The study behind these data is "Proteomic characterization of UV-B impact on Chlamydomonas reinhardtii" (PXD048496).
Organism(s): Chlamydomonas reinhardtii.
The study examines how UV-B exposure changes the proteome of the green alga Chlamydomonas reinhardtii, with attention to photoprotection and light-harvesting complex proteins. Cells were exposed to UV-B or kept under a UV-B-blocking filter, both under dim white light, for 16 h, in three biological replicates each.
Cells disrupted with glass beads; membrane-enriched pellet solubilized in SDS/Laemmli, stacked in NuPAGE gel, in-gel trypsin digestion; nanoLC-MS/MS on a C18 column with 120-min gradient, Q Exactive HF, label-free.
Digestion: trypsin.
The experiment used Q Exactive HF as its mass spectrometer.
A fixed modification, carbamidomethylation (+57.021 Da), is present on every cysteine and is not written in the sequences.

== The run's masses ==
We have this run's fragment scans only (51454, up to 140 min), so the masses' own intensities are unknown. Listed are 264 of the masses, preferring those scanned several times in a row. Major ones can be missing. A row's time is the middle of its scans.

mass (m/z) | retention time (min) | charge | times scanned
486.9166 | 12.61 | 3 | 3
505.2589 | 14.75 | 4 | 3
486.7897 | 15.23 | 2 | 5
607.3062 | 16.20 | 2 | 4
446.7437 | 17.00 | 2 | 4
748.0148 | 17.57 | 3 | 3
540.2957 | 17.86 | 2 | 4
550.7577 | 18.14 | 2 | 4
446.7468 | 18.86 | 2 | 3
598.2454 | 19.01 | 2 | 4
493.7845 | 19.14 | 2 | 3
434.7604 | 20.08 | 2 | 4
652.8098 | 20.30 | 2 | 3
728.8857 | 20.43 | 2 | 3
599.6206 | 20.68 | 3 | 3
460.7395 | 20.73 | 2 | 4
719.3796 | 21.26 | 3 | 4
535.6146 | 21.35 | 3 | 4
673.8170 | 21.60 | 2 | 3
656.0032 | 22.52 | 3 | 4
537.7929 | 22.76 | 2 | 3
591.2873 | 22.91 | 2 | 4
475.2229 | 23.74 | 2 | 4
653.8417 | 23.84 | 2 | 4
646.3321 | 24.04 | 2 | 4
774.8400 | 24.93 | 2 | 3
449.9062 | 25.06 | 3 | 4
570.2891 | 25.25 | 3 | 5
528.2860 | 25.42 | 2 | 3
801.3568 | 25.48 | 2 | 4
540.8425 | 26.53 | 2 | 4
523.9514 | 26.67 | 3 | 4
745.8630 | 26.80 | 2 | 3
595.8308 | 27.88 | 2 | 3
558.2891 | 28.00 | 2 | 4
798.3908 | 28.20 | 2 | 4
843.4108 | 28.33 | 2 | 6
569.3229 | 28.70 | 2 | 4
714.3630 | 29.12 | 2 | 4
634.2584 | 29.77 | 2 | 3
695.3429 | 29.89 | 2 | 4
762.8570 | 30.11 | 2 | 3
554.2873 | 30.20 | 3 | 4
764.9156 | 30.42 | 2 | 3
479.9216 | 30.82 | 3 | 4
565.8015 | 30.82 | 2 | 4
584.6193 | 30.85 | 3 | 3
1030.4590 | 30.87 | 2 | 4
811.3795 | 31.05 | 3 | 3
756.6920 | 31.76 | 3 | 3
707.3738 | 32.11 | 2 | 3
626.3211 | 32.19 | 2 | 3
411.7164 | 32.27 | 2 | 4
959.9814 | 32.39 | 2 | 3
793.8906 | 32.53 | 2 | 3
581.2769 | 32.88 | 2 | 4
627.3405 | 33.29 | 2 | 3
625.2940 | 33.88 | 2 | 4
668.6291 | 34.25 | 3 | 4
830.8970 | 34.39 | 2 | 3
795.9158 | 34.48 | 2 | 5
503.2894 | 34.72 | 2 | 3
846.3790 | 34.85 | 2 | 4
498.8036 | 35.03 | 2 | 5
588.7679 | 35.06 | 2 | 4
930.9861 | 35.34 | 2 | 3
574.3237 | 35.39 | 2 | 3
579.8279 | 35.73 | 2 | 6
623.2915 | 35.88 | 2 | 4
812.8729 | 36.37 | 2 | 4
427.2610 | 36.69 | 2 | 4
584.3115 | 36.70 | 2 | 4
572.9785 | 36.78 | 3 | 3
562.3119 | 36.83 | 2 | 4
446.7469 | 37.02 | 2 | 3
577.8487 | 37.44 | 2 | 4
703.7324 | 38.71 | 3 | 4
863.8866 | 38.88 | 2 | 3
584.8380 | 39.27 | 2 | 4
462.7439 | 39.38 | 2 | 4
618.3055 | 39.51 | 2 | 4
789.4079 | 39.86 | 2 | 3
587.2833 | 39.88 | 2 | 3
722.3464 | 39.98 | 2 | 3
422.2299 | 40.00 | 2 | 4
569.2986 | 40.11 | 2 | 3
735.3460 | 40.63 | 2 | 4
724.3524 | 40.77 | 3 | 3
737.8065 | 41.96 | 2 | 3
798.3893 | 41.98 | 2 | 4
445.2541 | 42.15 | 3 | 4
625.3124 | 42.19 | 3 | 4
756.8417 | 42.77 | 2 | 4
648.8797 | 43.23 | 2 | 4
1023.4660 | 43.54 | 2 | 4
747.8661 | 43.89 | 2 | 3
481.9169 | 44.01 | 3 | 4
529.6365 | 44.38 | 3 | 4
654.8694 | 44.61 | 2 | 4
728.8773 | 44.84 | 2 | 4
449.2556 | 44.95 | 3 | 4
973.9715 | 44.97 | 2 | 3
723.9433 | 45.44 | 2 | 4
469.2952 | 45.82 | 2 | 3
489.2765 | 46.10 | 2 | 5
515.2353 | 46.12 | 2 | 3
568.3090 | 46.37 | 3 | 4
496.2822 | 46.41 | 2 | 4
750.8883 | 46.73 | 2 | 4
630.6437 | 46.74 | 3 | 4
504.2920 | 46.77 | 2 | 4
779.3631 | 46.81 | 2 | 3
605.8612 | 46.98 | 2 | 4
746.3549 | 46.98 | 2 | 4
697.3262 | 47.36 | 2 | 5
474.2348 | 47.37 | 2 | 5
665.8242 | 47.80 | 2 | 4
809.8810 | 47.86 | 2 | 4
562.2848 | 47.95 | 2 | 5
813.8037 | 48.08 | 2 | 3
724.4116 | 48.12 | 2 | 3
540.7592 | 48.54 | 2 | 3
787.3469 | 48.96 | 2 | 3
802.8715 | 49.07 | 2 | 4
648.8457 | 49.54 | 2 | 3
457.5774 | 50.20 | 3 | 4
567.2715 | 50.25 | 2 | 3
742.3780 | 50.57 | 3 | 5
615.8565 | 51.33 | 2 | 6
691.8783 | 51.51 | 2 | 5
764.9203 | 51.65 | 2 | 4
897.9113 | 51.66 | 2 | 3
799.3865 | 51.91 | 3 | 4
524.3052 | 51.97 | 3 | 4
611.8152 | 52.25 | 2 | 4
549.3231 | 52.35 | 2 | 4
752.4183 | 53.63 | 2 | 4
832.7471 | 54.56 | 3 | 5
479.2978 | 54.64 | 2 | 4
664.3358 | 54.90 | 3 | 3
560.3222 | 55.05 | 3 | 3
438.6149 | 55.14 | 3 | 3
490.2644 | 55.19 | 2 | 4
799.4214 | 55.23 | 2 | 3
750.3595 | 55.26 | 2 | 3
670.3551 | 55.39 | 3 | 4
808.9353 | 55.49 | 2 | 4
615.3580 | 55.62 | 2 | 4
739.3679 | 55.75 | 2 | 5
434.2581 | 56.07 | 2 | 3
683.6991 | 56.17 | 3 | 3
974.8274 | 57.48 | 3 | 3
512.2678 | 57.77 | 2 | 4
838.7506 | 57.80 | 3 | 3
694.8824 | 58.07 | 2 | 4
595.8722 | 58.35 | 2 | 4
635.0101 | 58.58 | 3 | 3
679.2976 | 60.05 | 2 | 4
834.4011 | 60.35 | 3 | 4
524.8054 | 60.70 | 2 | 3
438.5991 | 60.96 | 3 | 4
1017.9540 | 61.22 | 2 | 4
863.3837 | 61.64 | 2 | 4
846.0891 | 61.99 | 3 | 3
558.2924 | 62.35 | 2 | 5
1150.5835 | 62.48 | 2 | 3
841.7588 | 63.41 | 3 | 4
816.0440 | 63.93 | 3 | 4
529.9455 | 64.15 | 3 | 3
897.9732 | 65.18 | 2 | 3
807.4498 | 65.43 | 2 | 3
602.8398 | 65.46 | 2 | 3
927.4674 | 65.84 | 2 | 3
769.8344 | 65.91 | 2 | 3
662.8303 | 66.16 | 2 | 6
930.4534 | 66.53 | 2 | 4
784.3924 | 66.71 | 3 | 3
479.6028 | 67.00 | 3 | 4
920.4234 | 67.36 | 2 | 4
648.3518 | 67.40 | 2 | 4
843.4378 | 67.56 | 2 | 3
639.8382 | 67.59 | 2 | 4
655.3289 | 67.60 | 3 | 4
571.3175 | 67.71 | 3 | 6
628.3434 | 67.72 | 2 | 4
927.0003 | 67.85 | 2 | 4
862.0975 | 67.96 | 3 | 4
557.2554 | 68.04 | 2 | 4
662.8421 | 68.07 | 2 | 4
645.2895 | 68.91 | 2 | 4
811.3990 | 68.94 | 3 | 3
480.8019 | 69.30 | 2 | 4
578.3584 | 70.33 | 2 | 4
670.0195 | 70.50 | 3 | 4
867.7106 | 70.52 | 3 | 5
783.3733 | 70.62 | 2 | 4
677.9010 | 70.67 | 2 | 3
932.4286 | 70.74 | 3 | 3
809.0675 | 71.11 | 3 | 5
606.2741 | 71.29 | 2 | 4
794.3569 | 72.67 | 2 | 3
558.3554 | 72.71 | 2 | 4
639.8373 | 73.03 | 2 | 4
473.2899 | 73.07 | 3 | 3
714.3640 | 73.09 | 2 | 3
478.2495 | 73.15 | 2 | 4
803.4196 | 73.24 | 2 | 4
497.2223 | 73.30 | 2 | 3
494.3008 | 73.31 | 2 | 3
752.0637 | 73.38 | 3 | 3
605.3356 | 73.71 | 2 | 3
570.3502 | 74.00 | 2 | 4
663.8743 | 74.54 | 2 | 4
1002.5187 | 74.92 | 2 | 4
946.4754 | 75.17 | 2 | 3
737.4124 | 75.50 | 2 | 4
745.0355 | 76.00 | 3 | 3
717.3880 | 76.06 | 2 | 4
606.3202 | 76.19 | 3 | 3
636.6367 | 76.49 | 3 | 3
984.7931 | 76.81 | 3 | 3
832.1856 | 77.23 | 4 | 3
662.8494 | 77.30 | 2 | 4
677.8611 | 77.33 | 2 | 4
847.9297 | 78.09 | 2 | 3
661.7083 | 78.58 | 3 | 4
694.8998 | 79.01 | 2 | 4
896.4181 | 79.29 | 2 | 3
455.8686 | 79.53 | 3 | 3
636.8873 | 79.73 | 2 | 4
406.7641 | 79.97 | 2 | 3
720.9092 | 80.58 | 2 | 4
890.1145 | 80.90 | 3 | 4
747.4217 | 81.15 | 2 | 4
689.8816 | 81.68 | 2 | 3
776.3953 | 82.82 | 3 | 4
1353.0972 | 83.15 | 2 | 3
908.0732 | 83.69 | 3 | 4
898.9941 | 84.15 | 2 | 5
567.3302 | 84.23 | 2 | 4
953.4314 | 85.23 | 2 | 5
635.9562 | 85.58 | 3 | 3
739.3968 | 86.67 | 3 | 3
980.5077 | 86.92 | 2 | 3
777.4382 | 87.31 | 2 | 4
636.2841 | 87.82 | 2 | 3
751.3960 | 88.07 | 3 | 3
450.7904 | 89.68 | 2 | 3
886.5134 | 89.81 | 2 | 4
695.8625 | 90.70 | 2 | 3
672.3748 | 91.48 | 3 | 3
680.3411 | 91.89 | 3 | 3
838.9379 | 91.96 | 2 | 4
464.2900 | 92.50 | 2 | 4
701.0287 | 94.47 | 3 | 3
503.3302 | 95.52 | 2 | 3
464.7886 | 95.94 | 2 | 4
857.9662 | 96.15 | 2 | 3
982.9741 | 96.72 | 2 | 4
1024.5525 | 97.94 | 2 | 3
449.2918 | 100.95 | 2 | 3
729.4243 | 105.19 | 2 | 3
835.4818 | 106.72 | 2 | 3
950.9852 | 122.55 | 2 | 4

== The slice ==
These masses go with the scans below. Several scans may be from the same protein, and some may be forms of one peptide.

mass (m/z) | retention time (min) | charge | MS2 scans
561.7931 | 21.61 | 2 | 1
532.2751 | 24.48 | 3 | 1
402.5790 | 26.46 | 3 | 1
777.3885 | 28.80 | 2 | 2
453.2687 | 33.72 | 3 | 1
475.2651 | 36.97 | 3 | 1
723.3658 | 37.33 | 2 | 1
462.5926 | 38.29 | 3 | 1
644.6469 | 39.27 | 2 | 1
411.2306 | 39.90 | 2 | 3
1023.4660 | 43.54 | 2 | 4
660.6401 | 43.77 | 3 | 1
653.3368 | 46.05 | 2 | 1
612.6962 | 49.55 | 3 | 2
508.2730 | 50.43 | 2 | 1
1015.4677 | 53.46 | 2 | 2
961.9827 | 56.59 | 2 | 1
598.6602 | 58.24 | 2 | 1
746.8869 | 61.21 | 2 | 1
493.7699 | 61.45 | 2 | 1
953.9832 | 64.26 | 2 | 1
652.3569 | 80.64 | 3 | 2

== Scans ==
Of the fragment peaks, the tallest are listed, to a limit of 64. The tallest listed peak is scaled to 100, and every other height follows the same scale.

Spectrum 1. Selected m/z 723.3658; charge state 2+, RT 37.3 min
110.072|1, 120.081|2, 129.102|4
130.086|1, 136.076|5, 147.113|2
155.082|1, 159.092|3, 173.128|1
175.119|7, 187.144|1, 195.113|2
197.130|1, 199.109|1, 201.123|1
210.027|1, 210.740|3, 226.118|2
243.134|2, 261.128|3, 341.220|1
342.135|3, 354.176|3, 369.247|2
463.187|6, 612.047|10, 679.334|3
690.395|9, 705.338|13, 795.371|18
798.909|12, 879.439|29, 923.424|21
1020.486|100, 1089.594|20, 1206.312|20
Annotated peaks: no assignments
Potential peptides: none found

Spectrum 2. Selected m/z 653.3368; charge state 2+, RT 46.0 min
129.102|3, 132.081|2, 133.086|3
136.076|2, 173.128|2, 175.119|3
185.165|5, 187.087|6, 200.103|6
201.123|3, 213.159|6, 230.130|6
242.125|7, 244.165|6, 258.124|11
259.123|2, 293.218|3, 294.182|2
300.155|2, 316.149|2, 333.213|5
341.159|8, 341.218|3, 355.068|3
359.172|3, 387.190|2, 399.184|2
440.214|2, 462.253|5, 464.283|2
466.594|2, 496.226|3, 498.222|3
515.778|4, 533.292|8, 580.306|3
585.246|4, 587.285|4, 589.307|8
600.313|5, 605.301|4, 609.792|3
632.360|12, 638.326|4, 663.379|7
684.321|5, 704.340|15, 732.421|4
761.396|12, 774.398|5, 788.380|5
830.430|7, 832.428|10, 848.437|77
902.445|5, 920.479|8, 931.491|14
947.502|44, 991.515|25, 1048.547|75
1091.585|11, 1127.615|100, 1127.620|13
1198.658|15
Annotated peaks: {"y3 +SVK": 333.213, "y4 +E": 462.253, "y5 +A": 533.292, "y6 +V": 632.360, "y7 +E": 761.396, "y8 +S": 848.437, "y9 +V": 947.502, "y10 +T": 1048.547, "b2 +AW": 258.124, "b3 +T": 359.172, "y1-H2O": 129.102, "y8-H2O": 830.430, "y10-H2O²⁺": 515.778, "b3-H2O": 341.159, "a2": 230.130, "internal TV-CO": 173.128, "internal TV": 201.123, "internal EVA": 300.155, "internal VSE": 316.149, "internal SEVA": 387.190}
Potential peptides:
- AWTVSEVAESVK [confident, 99%]
From: Uncharacterized protein (CHLRE_06g294950v5, A0A2K3DQI2)
Likely co-fragmented peptide: VLVAEQGAAGLFK (2+, m/z 651.87): b2 213.159, y2 294.182, y4 464.283, y7 663.379, y9 920.479, y10 991.515

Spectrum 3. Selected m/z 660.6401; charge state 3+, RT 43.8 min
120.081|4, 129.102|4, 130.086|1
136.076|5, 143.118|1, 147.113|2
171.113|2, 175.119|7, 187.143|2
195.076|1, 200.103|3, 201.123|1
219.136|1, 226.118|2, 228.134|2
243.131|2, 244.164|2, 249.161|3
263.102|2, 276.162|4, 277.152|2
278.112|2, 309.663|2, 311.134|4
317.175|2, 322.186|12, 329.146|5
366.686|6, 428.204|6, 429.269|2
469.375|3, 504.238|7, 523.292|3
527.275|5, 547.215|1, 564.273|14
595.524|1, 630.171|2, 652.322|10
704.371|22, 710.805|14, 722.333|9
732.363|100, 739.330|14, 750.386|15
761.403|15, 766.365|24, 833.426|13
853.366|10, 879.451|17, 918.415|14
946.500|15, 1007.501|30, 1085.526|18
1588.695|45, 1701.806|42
Annotated peaks: {"y1 +R": 175.119, "y6": 564.273, "y8 +PA": 732.363, "y8²⁺": 366.686, "y10 +AD": 918.415, "b3 +EAQ": 329.146, "b5 +VV": 527.275, "b3-H2O": 311.134, "imm. F": 120.081}
Potential peptides:
- EAQVVFDCIADPASGASSR [fairly confident, 90%]
From: Uncharacterized protein (CHLRE_02g087150v5, A0A2K3E125)

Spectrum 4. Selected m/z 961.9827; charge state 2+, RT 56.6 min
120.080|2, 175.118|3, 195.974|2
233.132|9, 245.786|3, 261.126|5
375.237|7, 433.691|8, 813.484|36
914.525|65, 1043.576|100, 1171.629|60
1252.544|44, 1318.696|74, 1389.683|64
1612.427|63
Annotated peaks: {"y1 +R": 175.118, "y3 +VT": 375.237, "y7": 813.484, "y8 +T": 914.525, "y9 +E": 1043.576, "y10 +Q": 1171.629, "y11 +F": 1318.696, "b2 +M(+15.99)I": 261.126, "a2": 233.132, "imm. F": 120.080}
Potential peptides:
- M(+15.99)IGTDAFQETPIVEVTR [confident, 99%]
From: Acetolactate synthase (CHLRE_09g386758v5, O22547)

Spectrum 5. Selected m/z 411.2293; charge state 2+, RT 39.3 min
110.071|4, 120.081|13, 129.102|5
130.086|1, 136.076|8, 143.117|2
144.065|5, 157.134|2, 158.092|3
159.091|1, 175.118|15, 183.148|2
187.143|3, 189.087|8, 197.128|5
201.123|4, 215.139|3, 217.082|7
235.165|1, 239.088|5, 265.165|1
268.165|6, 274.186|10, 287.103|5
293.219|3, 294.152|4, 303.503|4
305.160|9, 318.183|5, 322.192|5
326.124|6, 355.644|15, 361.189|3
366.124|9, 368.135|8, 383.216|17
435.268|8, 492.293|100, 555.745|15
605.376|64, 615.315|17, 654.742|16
Annotated peaks: {"y1 +R": 175.118, "y2 +F": 322.192, "y3 +I": 435.268, "y4 +G": 492.293, "y5 +L": 605.376, "b2 +DT": 217.082, "y1-NH3": 158.092, "y2-NH3": 305.160, "a2": 189.087, "internal TL-CO": 187.143, "internal TL-H2O": 197.128, "internal TL": 215.139, "internal GIF": 318.183, "imm. F": 120.081}
Potential peptides:
- DTLGIFR [confident, 99%]
From: serine--tRNA ligase (CHLRE_03g189400v5, A8IRT6)

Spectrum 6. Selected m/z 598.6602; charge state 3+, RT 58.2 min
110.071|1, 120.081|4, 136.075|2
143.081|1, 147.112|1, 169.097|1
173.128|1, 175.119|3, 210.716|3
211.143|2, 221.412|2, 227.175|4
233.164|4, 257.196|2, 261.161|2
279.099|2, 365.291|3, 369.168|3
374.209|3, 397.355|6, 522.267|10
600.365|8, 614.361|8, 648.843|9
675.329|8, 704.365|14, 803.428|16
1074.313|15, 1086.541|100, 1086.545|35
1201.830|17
Annotated peaks: {"y1 +R": 175.119, "y5": 675.329, "y6 +K": 803.428, "y9 +PAD": 1086.545, "y11²⁺ +PL": 648.843, "b2 +LL": 227.175, "y12-H2O²⁺": 704.365}
Potential peptides:
- LLAAEPLPADKWAGWR [fairly confident, 90%]
From: Acetolactate synthase (CHLRE_09g386758v5, O22547)

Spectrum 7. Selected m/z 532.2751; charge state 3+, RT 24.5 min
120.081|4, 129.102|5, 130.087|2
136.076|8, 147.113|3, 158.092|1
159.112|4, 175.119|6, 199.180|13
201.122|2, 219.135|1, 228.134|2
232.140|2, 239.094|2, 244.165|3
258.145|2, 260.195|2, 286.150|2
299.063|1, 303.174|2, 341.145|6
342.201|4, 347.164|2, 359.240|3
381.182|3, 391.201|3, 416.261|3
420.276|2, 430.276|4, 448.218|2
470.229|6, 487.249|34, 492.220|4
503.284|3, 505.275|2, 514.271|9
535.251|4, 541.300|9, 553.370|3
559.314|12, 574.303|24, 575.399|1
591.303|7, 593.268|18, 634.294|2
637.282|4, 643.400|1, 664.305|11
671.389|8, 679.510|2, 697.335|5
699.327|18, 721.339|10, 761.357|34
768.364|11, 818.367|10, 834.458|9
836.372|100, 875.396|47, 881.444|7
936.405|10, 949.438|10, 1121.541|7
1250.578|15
Annotated peaks: {"y1 +K": 147.113, "y4 +GCQ": 492.220, "y5 +T": 593.268, "y6 +A": 664.305, "y7 +P": 761.357, "y7²⁺": 381.182, "b6": 671.389, "b7 +Y": 834.458, "y1-H2O": 129.102, "y1-NH3": 130.087, "y2-NH3": 258.145, "imm. Y": 136.076}
Potential peptides:
- MKLNIAYPATGCQK [fairly confident, 90%]
From: 40S ribosomal protein S6 (CHLRE_09g400650v5, A8J1G8)

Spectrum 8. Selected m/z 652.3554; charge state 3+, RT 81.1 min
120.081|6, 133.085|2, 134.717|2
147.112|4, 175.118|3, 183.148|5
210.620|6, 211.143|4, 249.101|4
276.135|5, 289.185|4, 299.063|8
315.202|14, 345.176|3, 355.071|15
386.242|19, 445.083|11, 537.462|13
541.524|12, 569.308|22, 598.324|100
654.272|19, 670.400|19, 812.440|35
Annotated peaks: {"y1 +K": 147.112, "y3 +PA": 315.202, "y4 +A": 386.242, "y6 +PD": 598.324, "y8 +TL": 812.440, "internal LP-CO": 183.148, "internal LP": 211.143, "internal FQ": 276.135, "imm. F": 120.081}
Potential peptides:
- TADSVALPIFQTLPDAPAK [fairly confident, 90%]
From: Ribosomal protein L1 (CHLRE_07g314100v5, A8I645)

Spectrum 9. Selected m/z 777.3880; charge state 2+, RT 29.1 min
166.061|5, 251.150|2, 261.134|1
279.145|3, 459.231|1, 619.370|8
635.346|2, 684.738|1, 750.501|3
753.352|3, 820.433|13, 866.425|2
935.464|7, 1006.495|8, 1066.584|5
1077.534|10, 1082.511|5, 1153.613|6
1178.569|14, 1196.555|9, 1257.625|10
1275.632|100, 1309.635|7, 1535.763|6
Annotated peaks: {"y6": 753.352, "y9 +SEL": 1082.511, "y10 +N": 1196.555, "y11 +L": 1309.635}
Potential peptides:
- DKLNSELSEFSQR via the M+1 peak [fairly confident, 90%]
From: Uncharacterized protein (CHLRE_03g154600v5, A0A2K3DVX2)

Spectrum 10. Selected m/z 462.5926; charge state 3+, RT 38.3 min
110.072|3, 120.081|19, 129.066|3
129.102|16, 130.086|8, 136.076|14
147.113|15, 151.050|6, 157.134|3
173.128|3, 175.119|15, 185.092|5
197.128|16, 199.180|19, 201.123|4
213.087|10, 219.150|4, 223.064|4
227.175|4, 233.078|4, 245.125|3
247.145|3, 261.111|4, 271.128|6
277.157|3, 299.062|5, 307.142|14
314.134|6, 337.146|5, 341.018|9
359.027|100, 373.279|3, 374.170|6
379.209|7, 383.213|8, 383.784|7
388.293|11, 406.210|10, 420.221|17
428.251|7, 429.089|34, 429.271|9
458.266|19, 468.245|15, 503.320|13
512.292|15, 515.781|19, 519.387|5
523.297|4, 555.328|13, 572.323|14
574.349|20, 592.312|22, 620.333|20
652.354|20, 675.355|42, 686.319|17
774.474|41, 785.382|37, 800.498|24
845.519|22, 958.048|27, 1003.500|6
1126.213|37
Annotated peaks: {"y1 +K": 147.113, "y3²⁺ +VV": 173.128, "y7": 800.498, "y8²⁺ +D": 458.266, "y9²⁺ +D": 515.781, "y10²⁺ +L": 572.323, "b11²⁺": 620.333, "y1-H2O": 129.102, "y1-NH3": 130.086}
Potential peptides:
- EILDDVRAEVVK [fairly confident, 90%]
From: RRM domain-containing protein (CHLRE_12g549100v5, A0A2K3D6A7)

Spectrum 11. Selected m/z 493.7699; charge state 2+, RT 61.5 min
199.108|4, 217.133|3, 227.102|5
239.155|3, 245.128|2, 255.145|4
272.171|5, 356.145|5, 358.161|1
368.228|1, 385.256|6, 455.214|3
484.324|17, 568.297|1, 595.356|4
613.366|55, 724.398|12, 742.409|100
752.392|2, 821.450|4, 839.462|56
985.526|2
Annotated peaks: {"y2 +PR": 272.171, "y3 +L": 385.256, "y4 +V": 484.324, "y5 +E": 613.366, "y6 +E": 742.409, "y7 +P": 839.462, "b2 +FP": 245.128, "y2-NH3": 255.145, "y3-NH3": 368.228, "y5-H2O": 595.356, "y6-H2O": 724.398, "y7-H2O": 821.450, "a2": 217.133, "internal PE-CO": 199.108, "internal PE": 227.102, "internal PEE": 356.145, "internal EEV": 358.161, "internal PEEV": 455.214, "internal PEEVL": 568.297}
Potential peptides:
- FPEEVLPR [confident, 99%]
From: Photosystem II D2 protein (psbD, P06007)

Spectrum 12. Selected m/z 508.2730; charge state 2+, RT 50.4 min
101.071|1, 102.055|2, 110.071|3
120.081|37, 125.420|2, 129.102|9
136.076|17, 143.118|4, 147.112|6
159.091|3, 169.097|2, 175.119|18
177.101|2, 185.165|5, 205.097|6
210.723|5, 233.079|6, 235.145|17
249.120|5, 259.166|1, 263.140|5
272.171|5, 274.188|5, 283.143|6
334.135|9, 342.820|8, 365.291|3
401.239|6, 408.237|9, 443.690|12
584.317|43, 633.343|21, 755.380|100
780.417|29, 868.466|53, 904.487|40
Annotated peaks: {"y1 +R": 175.119, "y2 +V": 274.188, "y4 +FY": 584.317, "y7 +GNL": 868.466, "b2 +FG": 205.097, "a2": 177.101, "imm. F": 120.081, "imm. Y": 136.076}
Potential peptides:
- FGNLFYVR [confident, 98%]
From: Uncharacterized protein (CHLRE_03g154600v5, A0A2K3DVX2)

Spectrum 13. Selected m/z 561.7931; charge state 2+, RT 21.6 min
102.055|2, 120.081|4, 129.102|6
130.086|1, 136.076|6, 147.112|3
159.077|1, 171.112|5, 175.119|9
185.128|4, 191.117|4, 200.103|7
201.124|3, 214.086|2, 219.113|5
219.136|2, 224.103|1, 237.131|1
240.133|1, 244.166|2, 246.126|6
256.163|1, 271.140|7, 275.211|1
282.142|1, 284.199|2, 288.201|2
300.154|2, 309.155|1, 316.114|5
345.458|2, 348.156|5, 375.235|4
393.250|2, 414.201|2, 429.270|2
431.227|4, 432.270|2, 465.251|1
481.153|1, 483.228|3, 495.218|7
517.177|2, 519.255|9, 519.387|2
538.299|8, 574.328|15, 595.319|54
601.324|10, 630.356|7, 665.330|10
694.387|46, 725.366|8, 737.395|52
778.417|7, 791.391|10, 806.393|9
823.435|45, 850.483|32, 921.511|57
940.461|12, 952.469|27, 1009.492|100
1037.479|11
Annotated peaks: {"y1 +R": 175.119, "y2 +I": 288.201, "y3 +S": 375.235, "y4 +Y": 538.299, "y5 +G": 595.319, "y6 +V": 694.387, "y7 +E": 823.435, "y8 +E": 952.469, "y9 +G": 1009.492, "b2 +LG": 171.112, "b3 +E": 300.154, "y7-NH3": 806.393, "b3-H2O": 282.142, "internal SI": 201.124, "internal GEE": 316.114, "imm. E": 102.055, "imm. Y": 136.076}
Potential peptides:
- LGEEVGYSIR [confident, 99%]
From: RNA helicase (CHLRE_03g182950v5, A0A2K3DXU4)

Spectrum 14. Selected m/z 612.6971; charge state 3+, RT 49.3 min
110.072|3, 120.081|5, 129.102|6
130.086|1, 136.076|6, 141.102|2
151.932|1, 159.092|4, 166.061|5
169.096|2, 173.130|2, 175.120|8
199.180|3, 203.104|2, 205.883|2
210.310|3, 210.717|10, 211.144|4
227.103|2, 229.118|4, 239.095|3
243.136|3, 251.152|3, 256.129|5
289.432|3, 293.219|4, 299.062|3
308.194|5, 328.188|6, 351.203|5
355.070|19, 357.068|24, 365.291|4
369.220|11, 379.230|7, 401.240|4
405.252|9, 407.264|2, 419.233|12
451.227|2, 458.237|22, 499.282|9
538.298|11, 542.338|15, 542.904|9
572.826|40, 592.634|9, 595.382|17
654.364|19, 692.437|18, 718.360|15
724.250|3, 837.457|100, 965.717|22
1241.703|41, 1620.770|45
Annotated peaks: {"y1 +R": 175.120, "y8": 837.457, "y8²⁺": 419.233, "y11²⁺ +PPL": 572.826, "y12 +P": 1241.703, "b2 +LP": 211.144, "b4 +AS": 369.220, "b6 +LL": 595.382, "b7 +P": 692.437, "b4-H2O": 351.203, "internal PA-CO": 141.102, "internal PA": 169.096, "internal PE": 227.103, "internal PAS": 256.129, "internal LPPP": 405.252}
Potential peptides:
- LPASLLPPPLPEGGKPPR [fairly confident, 90%]
From: SAM-dependent MTase RsmB/NOP-type domain-containing protein (CHLRE_03g179860v5, A0A2K3DXQ0)

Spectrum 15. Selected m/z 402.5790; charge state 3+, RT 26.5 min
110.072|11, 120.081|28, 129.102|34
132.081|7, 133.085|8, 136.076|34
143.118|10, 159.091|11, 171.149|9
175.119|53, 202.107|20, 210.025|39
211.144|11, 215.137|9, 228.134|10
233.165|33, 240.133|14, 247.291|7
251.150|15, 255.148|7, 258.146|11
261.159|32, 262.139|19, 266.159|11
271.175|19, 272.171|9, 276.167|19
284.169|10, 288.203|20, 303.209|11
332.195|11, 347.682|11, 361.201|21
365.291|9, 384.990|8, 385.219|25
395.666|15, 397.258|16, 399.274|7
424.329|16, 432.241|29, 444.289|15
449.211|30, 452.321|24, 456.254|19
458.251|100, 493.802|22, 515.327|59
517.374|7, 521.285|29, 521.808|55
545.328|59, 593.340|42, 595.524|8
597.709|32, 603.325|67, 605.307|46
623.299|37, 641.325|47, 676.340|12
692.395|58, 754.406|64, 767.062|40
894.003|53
Annotated peaks: {"y2 +HK": 284.169, "y3 +I": 397.258, "y5 +ED": 641.325, "y6 +L": 754.406, "b4": 452.321, "y1-H2O": 129.102, "y2-H2O": 266.159, "b9-NH3²⁺": 521.808, "a4": 424.329, "imm. H": 110.072}
Potential peptides:
- KLPLLEDIHK [fairly confident, 90%]
From: SAM-dependent MTase RsmB/NOP-type domain-containing protein (CHLRE_03g179860v5, A0A2K3DXQ0)

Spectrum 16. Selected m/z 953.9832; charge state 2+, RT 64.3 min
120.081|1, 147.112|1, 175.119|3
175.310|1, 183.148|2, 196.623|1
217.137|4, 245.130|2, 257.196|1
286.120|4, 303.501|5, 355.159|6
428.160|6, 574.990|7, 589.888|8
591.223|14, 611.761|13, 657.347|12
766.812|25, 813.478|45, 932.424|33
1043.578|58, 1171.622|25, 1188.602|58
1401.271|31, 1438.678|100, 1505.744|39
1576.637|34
Against scan 4, this peptide measures about 16.00 Da lighter. Recurring here: scan 4's y1, y7, y9 and y10. Shifted by that mass: scan 4's b2 to 245.130.
Annotated peaks: {"y1 +R": 175.119, "y7": 813.478, "y9 +ET": 1043.578, "y10 +Q": 1171.622, "b2 +MI": 245.130, "a2": 217.137, "imm. F": 120.081}
Potential peptides:
- MIGTDAFQETPIVEVTR [fairly confident, 90%]
From: Acetolactate synthase (CHLRE_09g386758v5, O22547)

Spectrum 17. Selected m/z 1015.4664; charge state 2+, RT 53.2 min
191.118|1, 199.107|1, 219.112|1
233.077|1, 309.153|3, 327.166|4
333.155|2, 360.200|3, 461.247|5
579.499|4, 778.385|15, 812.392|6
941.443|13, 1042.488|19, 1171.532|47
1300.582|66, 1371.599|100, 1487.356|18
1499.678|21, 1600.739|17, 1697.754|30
Annotated peaks: {"y3 +ANR": 360.200, "y4 +T": 461.247, "y7 +SMV": 778.385, "y8 +Y": 941.443, "y9 +T": 1042.488, "y10 +E": 1171.532, "y11 +E": 1300.582, "y12 +A": 1371.599, "y13 +Q": 1499.678, "y14 +T": 1600.739, "y15 +P": 1697.754, "b2 +AF": 219.112, "b3 +N": 333.155, "a2": 191.118, "internal PT": 199.107, "internal PTQ-H2O": 309.153, "internal PTQ": 327.166}
Potential peptides:
- AFNPTQAEETYSMVTANR [confident, 99%]
From: Photosystem II D2 protein (psbD, P06007)

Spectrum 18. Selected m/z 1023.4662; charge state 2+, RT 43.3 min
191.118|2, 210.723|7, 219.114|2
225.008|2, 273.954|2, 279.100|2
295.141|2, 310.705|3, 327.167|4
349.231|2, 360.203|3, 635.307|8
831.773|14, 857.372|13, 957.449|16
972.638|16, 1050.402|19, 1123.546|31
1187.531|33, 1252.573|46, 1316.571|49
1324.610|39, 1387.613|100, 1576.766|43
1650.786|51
Against scan 17, the neutral mass is about 16.00 Da heavier. Recurring here: scan 17's b2 and y3. Shifted by that mass: scan 17's y8 to 957.449, y10 to 1187.531, y11 to 1316.571, y12 to 1387.613.
Annotated peaks: {"y3 +ANR": 360.203, "y8": 957.449, "y10 +ET": 1187.531, "y11 +E": 1316.571, "y12 +A": 1387.613, "b2 +AF": 219.114, "y10-CH4SO": 1123.546, "y11-CH4SO": 1252.573, "a2": 191.118, "internal PTQ": 327.167}
Potential peptides:
- AFNPTQAEETYSM(+15.99)VTANR [fairly confident, 90%]
From: Photosystem II D2 protein (psbD, P06007)

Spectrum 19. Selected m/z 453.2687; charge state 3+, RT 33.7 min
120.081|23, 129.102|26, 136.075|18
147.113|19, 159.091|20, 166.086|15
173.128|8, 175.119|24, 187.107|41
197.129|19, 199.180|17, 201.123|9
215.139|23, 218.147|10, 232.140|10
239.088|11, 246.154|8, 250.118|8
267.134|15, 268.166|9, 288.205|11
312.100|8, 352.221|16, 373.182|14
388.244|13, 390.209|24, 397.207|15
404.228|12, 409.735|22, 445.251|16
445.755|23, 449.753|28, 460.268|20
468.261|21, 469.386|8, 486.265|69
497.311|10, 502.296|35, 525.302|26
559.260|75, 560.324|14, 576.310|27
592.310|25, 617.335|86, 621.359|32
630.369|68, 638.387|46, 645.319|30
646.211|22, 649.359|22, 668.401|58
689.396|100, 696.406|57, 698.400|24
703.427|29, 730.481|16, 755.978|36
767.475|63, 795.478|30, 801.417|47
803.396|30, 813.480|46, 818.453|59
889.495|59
Annotated peaks: {"y1 +K": 147.113, "y6": 703.427, "y6²⁺": 352.221, "y7 +D": 818.453, "y7²⁺": 409.735, "y8 +A": 889.495, "y8²⁺": 445.251, "y1-H2O": 129.102, "a2": 215.139}
Potential peptides:
- ELLLADSKEVLK [fairly confident, 90%]
From: SAM-dependent MTase RsmB/NOP-type domain-containing protein (CHLRE_03g179860v5, A0A2K3DXQ0)

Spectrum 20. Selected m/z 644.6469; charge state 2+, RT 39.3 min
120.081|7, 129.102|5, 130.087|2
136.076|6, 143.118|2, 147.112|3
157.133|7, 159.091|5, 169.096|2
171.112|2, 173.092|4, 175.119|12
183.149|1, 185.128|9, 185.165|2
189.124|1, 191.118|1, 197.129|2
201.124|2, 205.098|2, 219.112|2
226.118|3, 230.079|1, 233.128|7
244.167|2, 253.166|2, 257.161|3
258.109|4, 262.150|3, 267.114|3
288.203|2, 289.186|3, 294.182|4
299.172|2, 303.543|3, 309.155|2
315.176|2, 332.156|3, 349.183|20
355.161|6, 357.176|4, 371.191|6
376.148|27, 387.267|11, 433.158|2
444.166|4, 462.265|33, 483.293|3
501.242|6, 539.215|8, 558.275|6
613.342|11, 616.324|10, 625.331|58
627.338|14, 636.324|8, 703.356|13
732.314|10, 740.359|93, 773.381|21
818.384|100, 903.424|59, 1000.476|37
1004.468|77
Annotated peaks: no assignments
Potential peptides: not identified

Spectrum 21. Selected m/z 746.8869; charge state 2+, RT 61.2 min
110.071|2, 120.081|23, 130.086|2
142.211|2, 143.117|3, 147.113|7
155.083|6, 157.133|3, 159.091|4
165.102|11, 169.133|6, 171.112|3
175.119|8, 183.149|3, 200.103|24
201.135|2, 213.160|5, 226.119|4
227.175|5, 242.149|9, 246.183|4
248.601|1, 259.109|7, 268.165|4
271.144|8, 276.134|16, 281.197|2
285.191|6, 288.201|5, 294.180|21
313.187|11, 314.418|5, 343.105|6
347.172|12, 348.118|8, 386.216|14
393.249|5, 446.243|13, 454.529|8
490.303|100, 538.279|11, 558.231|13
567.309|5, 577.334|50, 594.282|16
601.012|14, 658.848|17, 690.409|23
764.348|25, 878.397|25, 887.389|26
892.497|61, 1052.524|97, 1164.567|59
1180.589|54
Annotated peaks: {"y1 +K": 147.113, "y2 +F": 294.180, "y3 +V": 393.249, "y4 +P": 490.303, "y5 +S": 577.334, "y6 +L": 690.409, "y8 +AM": 892.497, "y9 +C": 1052.524, "y10 +Q": 1180.589, "b3 +GAA": 200.103, "b4 +L": 313.187, "y1-NH3": 130.086, "a4": 285.191, "internal LQ": 242.149, "imm. F": 120.081}
Potential peptides:
- GAALQCAMLSPVFK [confident, 99%]
From: Uncharacterized protein (CHLRE_16g677000v5, A0A2K3CVB0)

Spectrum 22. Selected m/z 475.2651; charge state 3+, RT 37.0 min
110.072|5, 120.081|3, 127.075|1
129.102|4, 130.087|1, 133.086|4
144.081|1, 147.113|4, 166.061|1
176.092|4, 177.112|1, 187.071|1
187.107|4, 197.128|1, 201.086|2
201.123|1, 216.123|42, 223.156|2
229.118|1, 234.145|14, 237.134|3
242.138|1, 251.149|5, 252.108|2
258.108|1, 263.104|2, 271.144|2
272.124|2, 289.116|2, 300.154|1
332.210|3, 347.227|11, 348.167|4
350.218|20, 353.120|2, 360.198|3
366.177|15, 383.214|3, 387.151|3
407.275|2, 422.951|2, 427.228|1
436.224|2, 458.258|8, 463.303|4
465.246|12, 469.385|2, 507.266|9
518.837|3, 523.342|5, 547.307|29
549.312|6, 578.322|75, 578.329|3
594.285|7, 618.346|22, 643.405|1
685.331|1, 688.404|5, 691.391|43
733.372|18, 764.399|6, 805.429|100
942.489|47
Annotated peaks: {"y1 +K": 147.113, "y2 +S": 234.145, "y3 +I": 347.227, "y5 +AE": 547.307, "y6 +A": 618.346, "y7 +D": 733.372, "b3 +IVH": 350.218, "b4 +I": 463.303, "b5 +D": 578.329, "y1-H2O": 129.102, "y1-NH3": 130.087, "y4-H2O": 458.258, "b3-H2O": 332.210, "internal DAA": 258.108, "internal AAE": 272.124, "internal IDA": 300.154, "internal HID": 366.177, "internal DAAE": 387.151, "internal VHID": 465.246, "imm. H": 110.072}
Potential peptides:
- IVHIDIDAAEISK [confident, 99%]
From: Acetolactate synthase (CHLRE_09g386758v5, O22547)
Likely co-fragmented peptide: SVLAIHNIAFQGR (3+, m/z 475.94): b2 187.107, y3 360.198, y4 507.266, y6 691.391, y7 805.429, y8 942.489

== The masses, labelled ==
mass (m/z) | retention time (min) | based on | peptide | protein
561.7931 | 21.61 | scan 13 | LGEEVGYSIR | RNA helicase (A0A2K3DXU4)
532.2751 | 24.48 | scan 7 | MKLNIAYPATGCQK | 40S ribosomal protein S6 (A8J1G8)
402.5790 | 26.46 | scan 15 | KLPLLEDIHK | SAM-dependent MTase RsmB/NOP-type domain-containing protein (A0A2K3DXQ0)
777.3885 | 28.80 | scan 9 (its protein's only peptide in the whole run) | DKLNSELSEFSQR via the M+1 peak | Uncharacterized protein (A0A2K3DVX2) (rests on one peptide)
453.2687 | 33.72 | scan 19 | ELLLADSKEVLK | SAM-dependent MTase RsmB/NOP-type domain-containing protein (A0A2K3DXQ0)
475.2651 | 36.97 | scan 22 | IVHIDIDAAEISK | Acetolactate synthase (O22547)
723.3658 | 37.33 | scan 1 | unlabelled | -
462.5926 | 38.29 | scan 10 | EILDDVRAEVVK | RRM domain-containing protein (A0A2K3D6A7)
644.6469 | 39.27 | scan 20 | unlabelled | -
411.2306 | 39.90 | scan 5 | DTLGIFR | serine--tRNA ligase (A8IRT6)
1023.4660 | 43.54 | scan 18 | AFNPTQAEETYSM(+15.99)VTANR | psbD
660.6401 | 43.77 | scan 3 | EAQVVFDCIADPASGASSR | Uncharacterized protein (A0A2K3E125)
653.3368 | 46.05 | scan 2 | AWTVSEVAESVK | Uncharacterized protein (A0A2K3DQI2)
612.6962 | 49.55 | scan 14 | LPASLLPPPLPEGGKPPR | SAM-dependent MTase RsmB/NOP-type domain-containing protein (A0A2K3DXQ0)
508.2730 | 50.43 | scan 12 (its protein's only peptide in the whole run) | FGNLFYVR | Uncharacterized protein (A0A2K3DVX2) (rests on one peptide)
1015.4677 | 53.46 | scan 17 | AFNPTQAEETYSMVTANR | psbD
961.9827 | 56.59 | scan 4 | M(+15.99)IGTDAFQETPIVEVTR | Acetolactate synthase (O22547)
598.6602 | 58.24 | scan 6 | LLAAEPLPADKWAGWR | Acetolactate synthase (O22547)
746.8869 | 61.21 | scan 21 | GAALQCAMLSPVFK | Uncharacterized protein (A0A2K3CVB0)
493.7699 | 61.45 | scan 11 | FPEEVLPR | psbD
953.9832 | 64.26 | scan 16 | MIGTDAFQETPIVEVTR | Acetolactate synthase (O22547)
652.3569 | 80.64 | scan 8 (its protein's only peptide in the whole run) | TADSVALPIFQTLPDAPAK | Ribosomal protein L1 (A8I645) (rests on one peptide)

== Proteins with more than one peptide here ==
- Scans 4, 6, 16 and 22: 3 peptides of Acetolactate synthase (CHLRE_09g386758v5, O22547). These scans cover residues 201-217, 392-404 and 426-441 of its 683 residues.
- Scans 9 and 12: 2 peptides of Uncharacterized protein (CHLRE_03g154600v5, A0A2K3DVX2). These scans cover residues 105-117 and 188-195 of its 323 residues.
- Scans 11, 17 and 18: 2 peptides of Photosystem II D2 protein (psbD, P06007). These scans cover residues 234-251 and 341-348 of its 352 residues.
- Scans 14, 15 and 19: 3 peptides of SAM-dependent MTase RsmB/NOP-type domain-containing protein (CHLRE_03g179860v5, A0A2K3DXQ0). These scans cover residues 139-148, 248-265 and 703-714 of its 918 residues.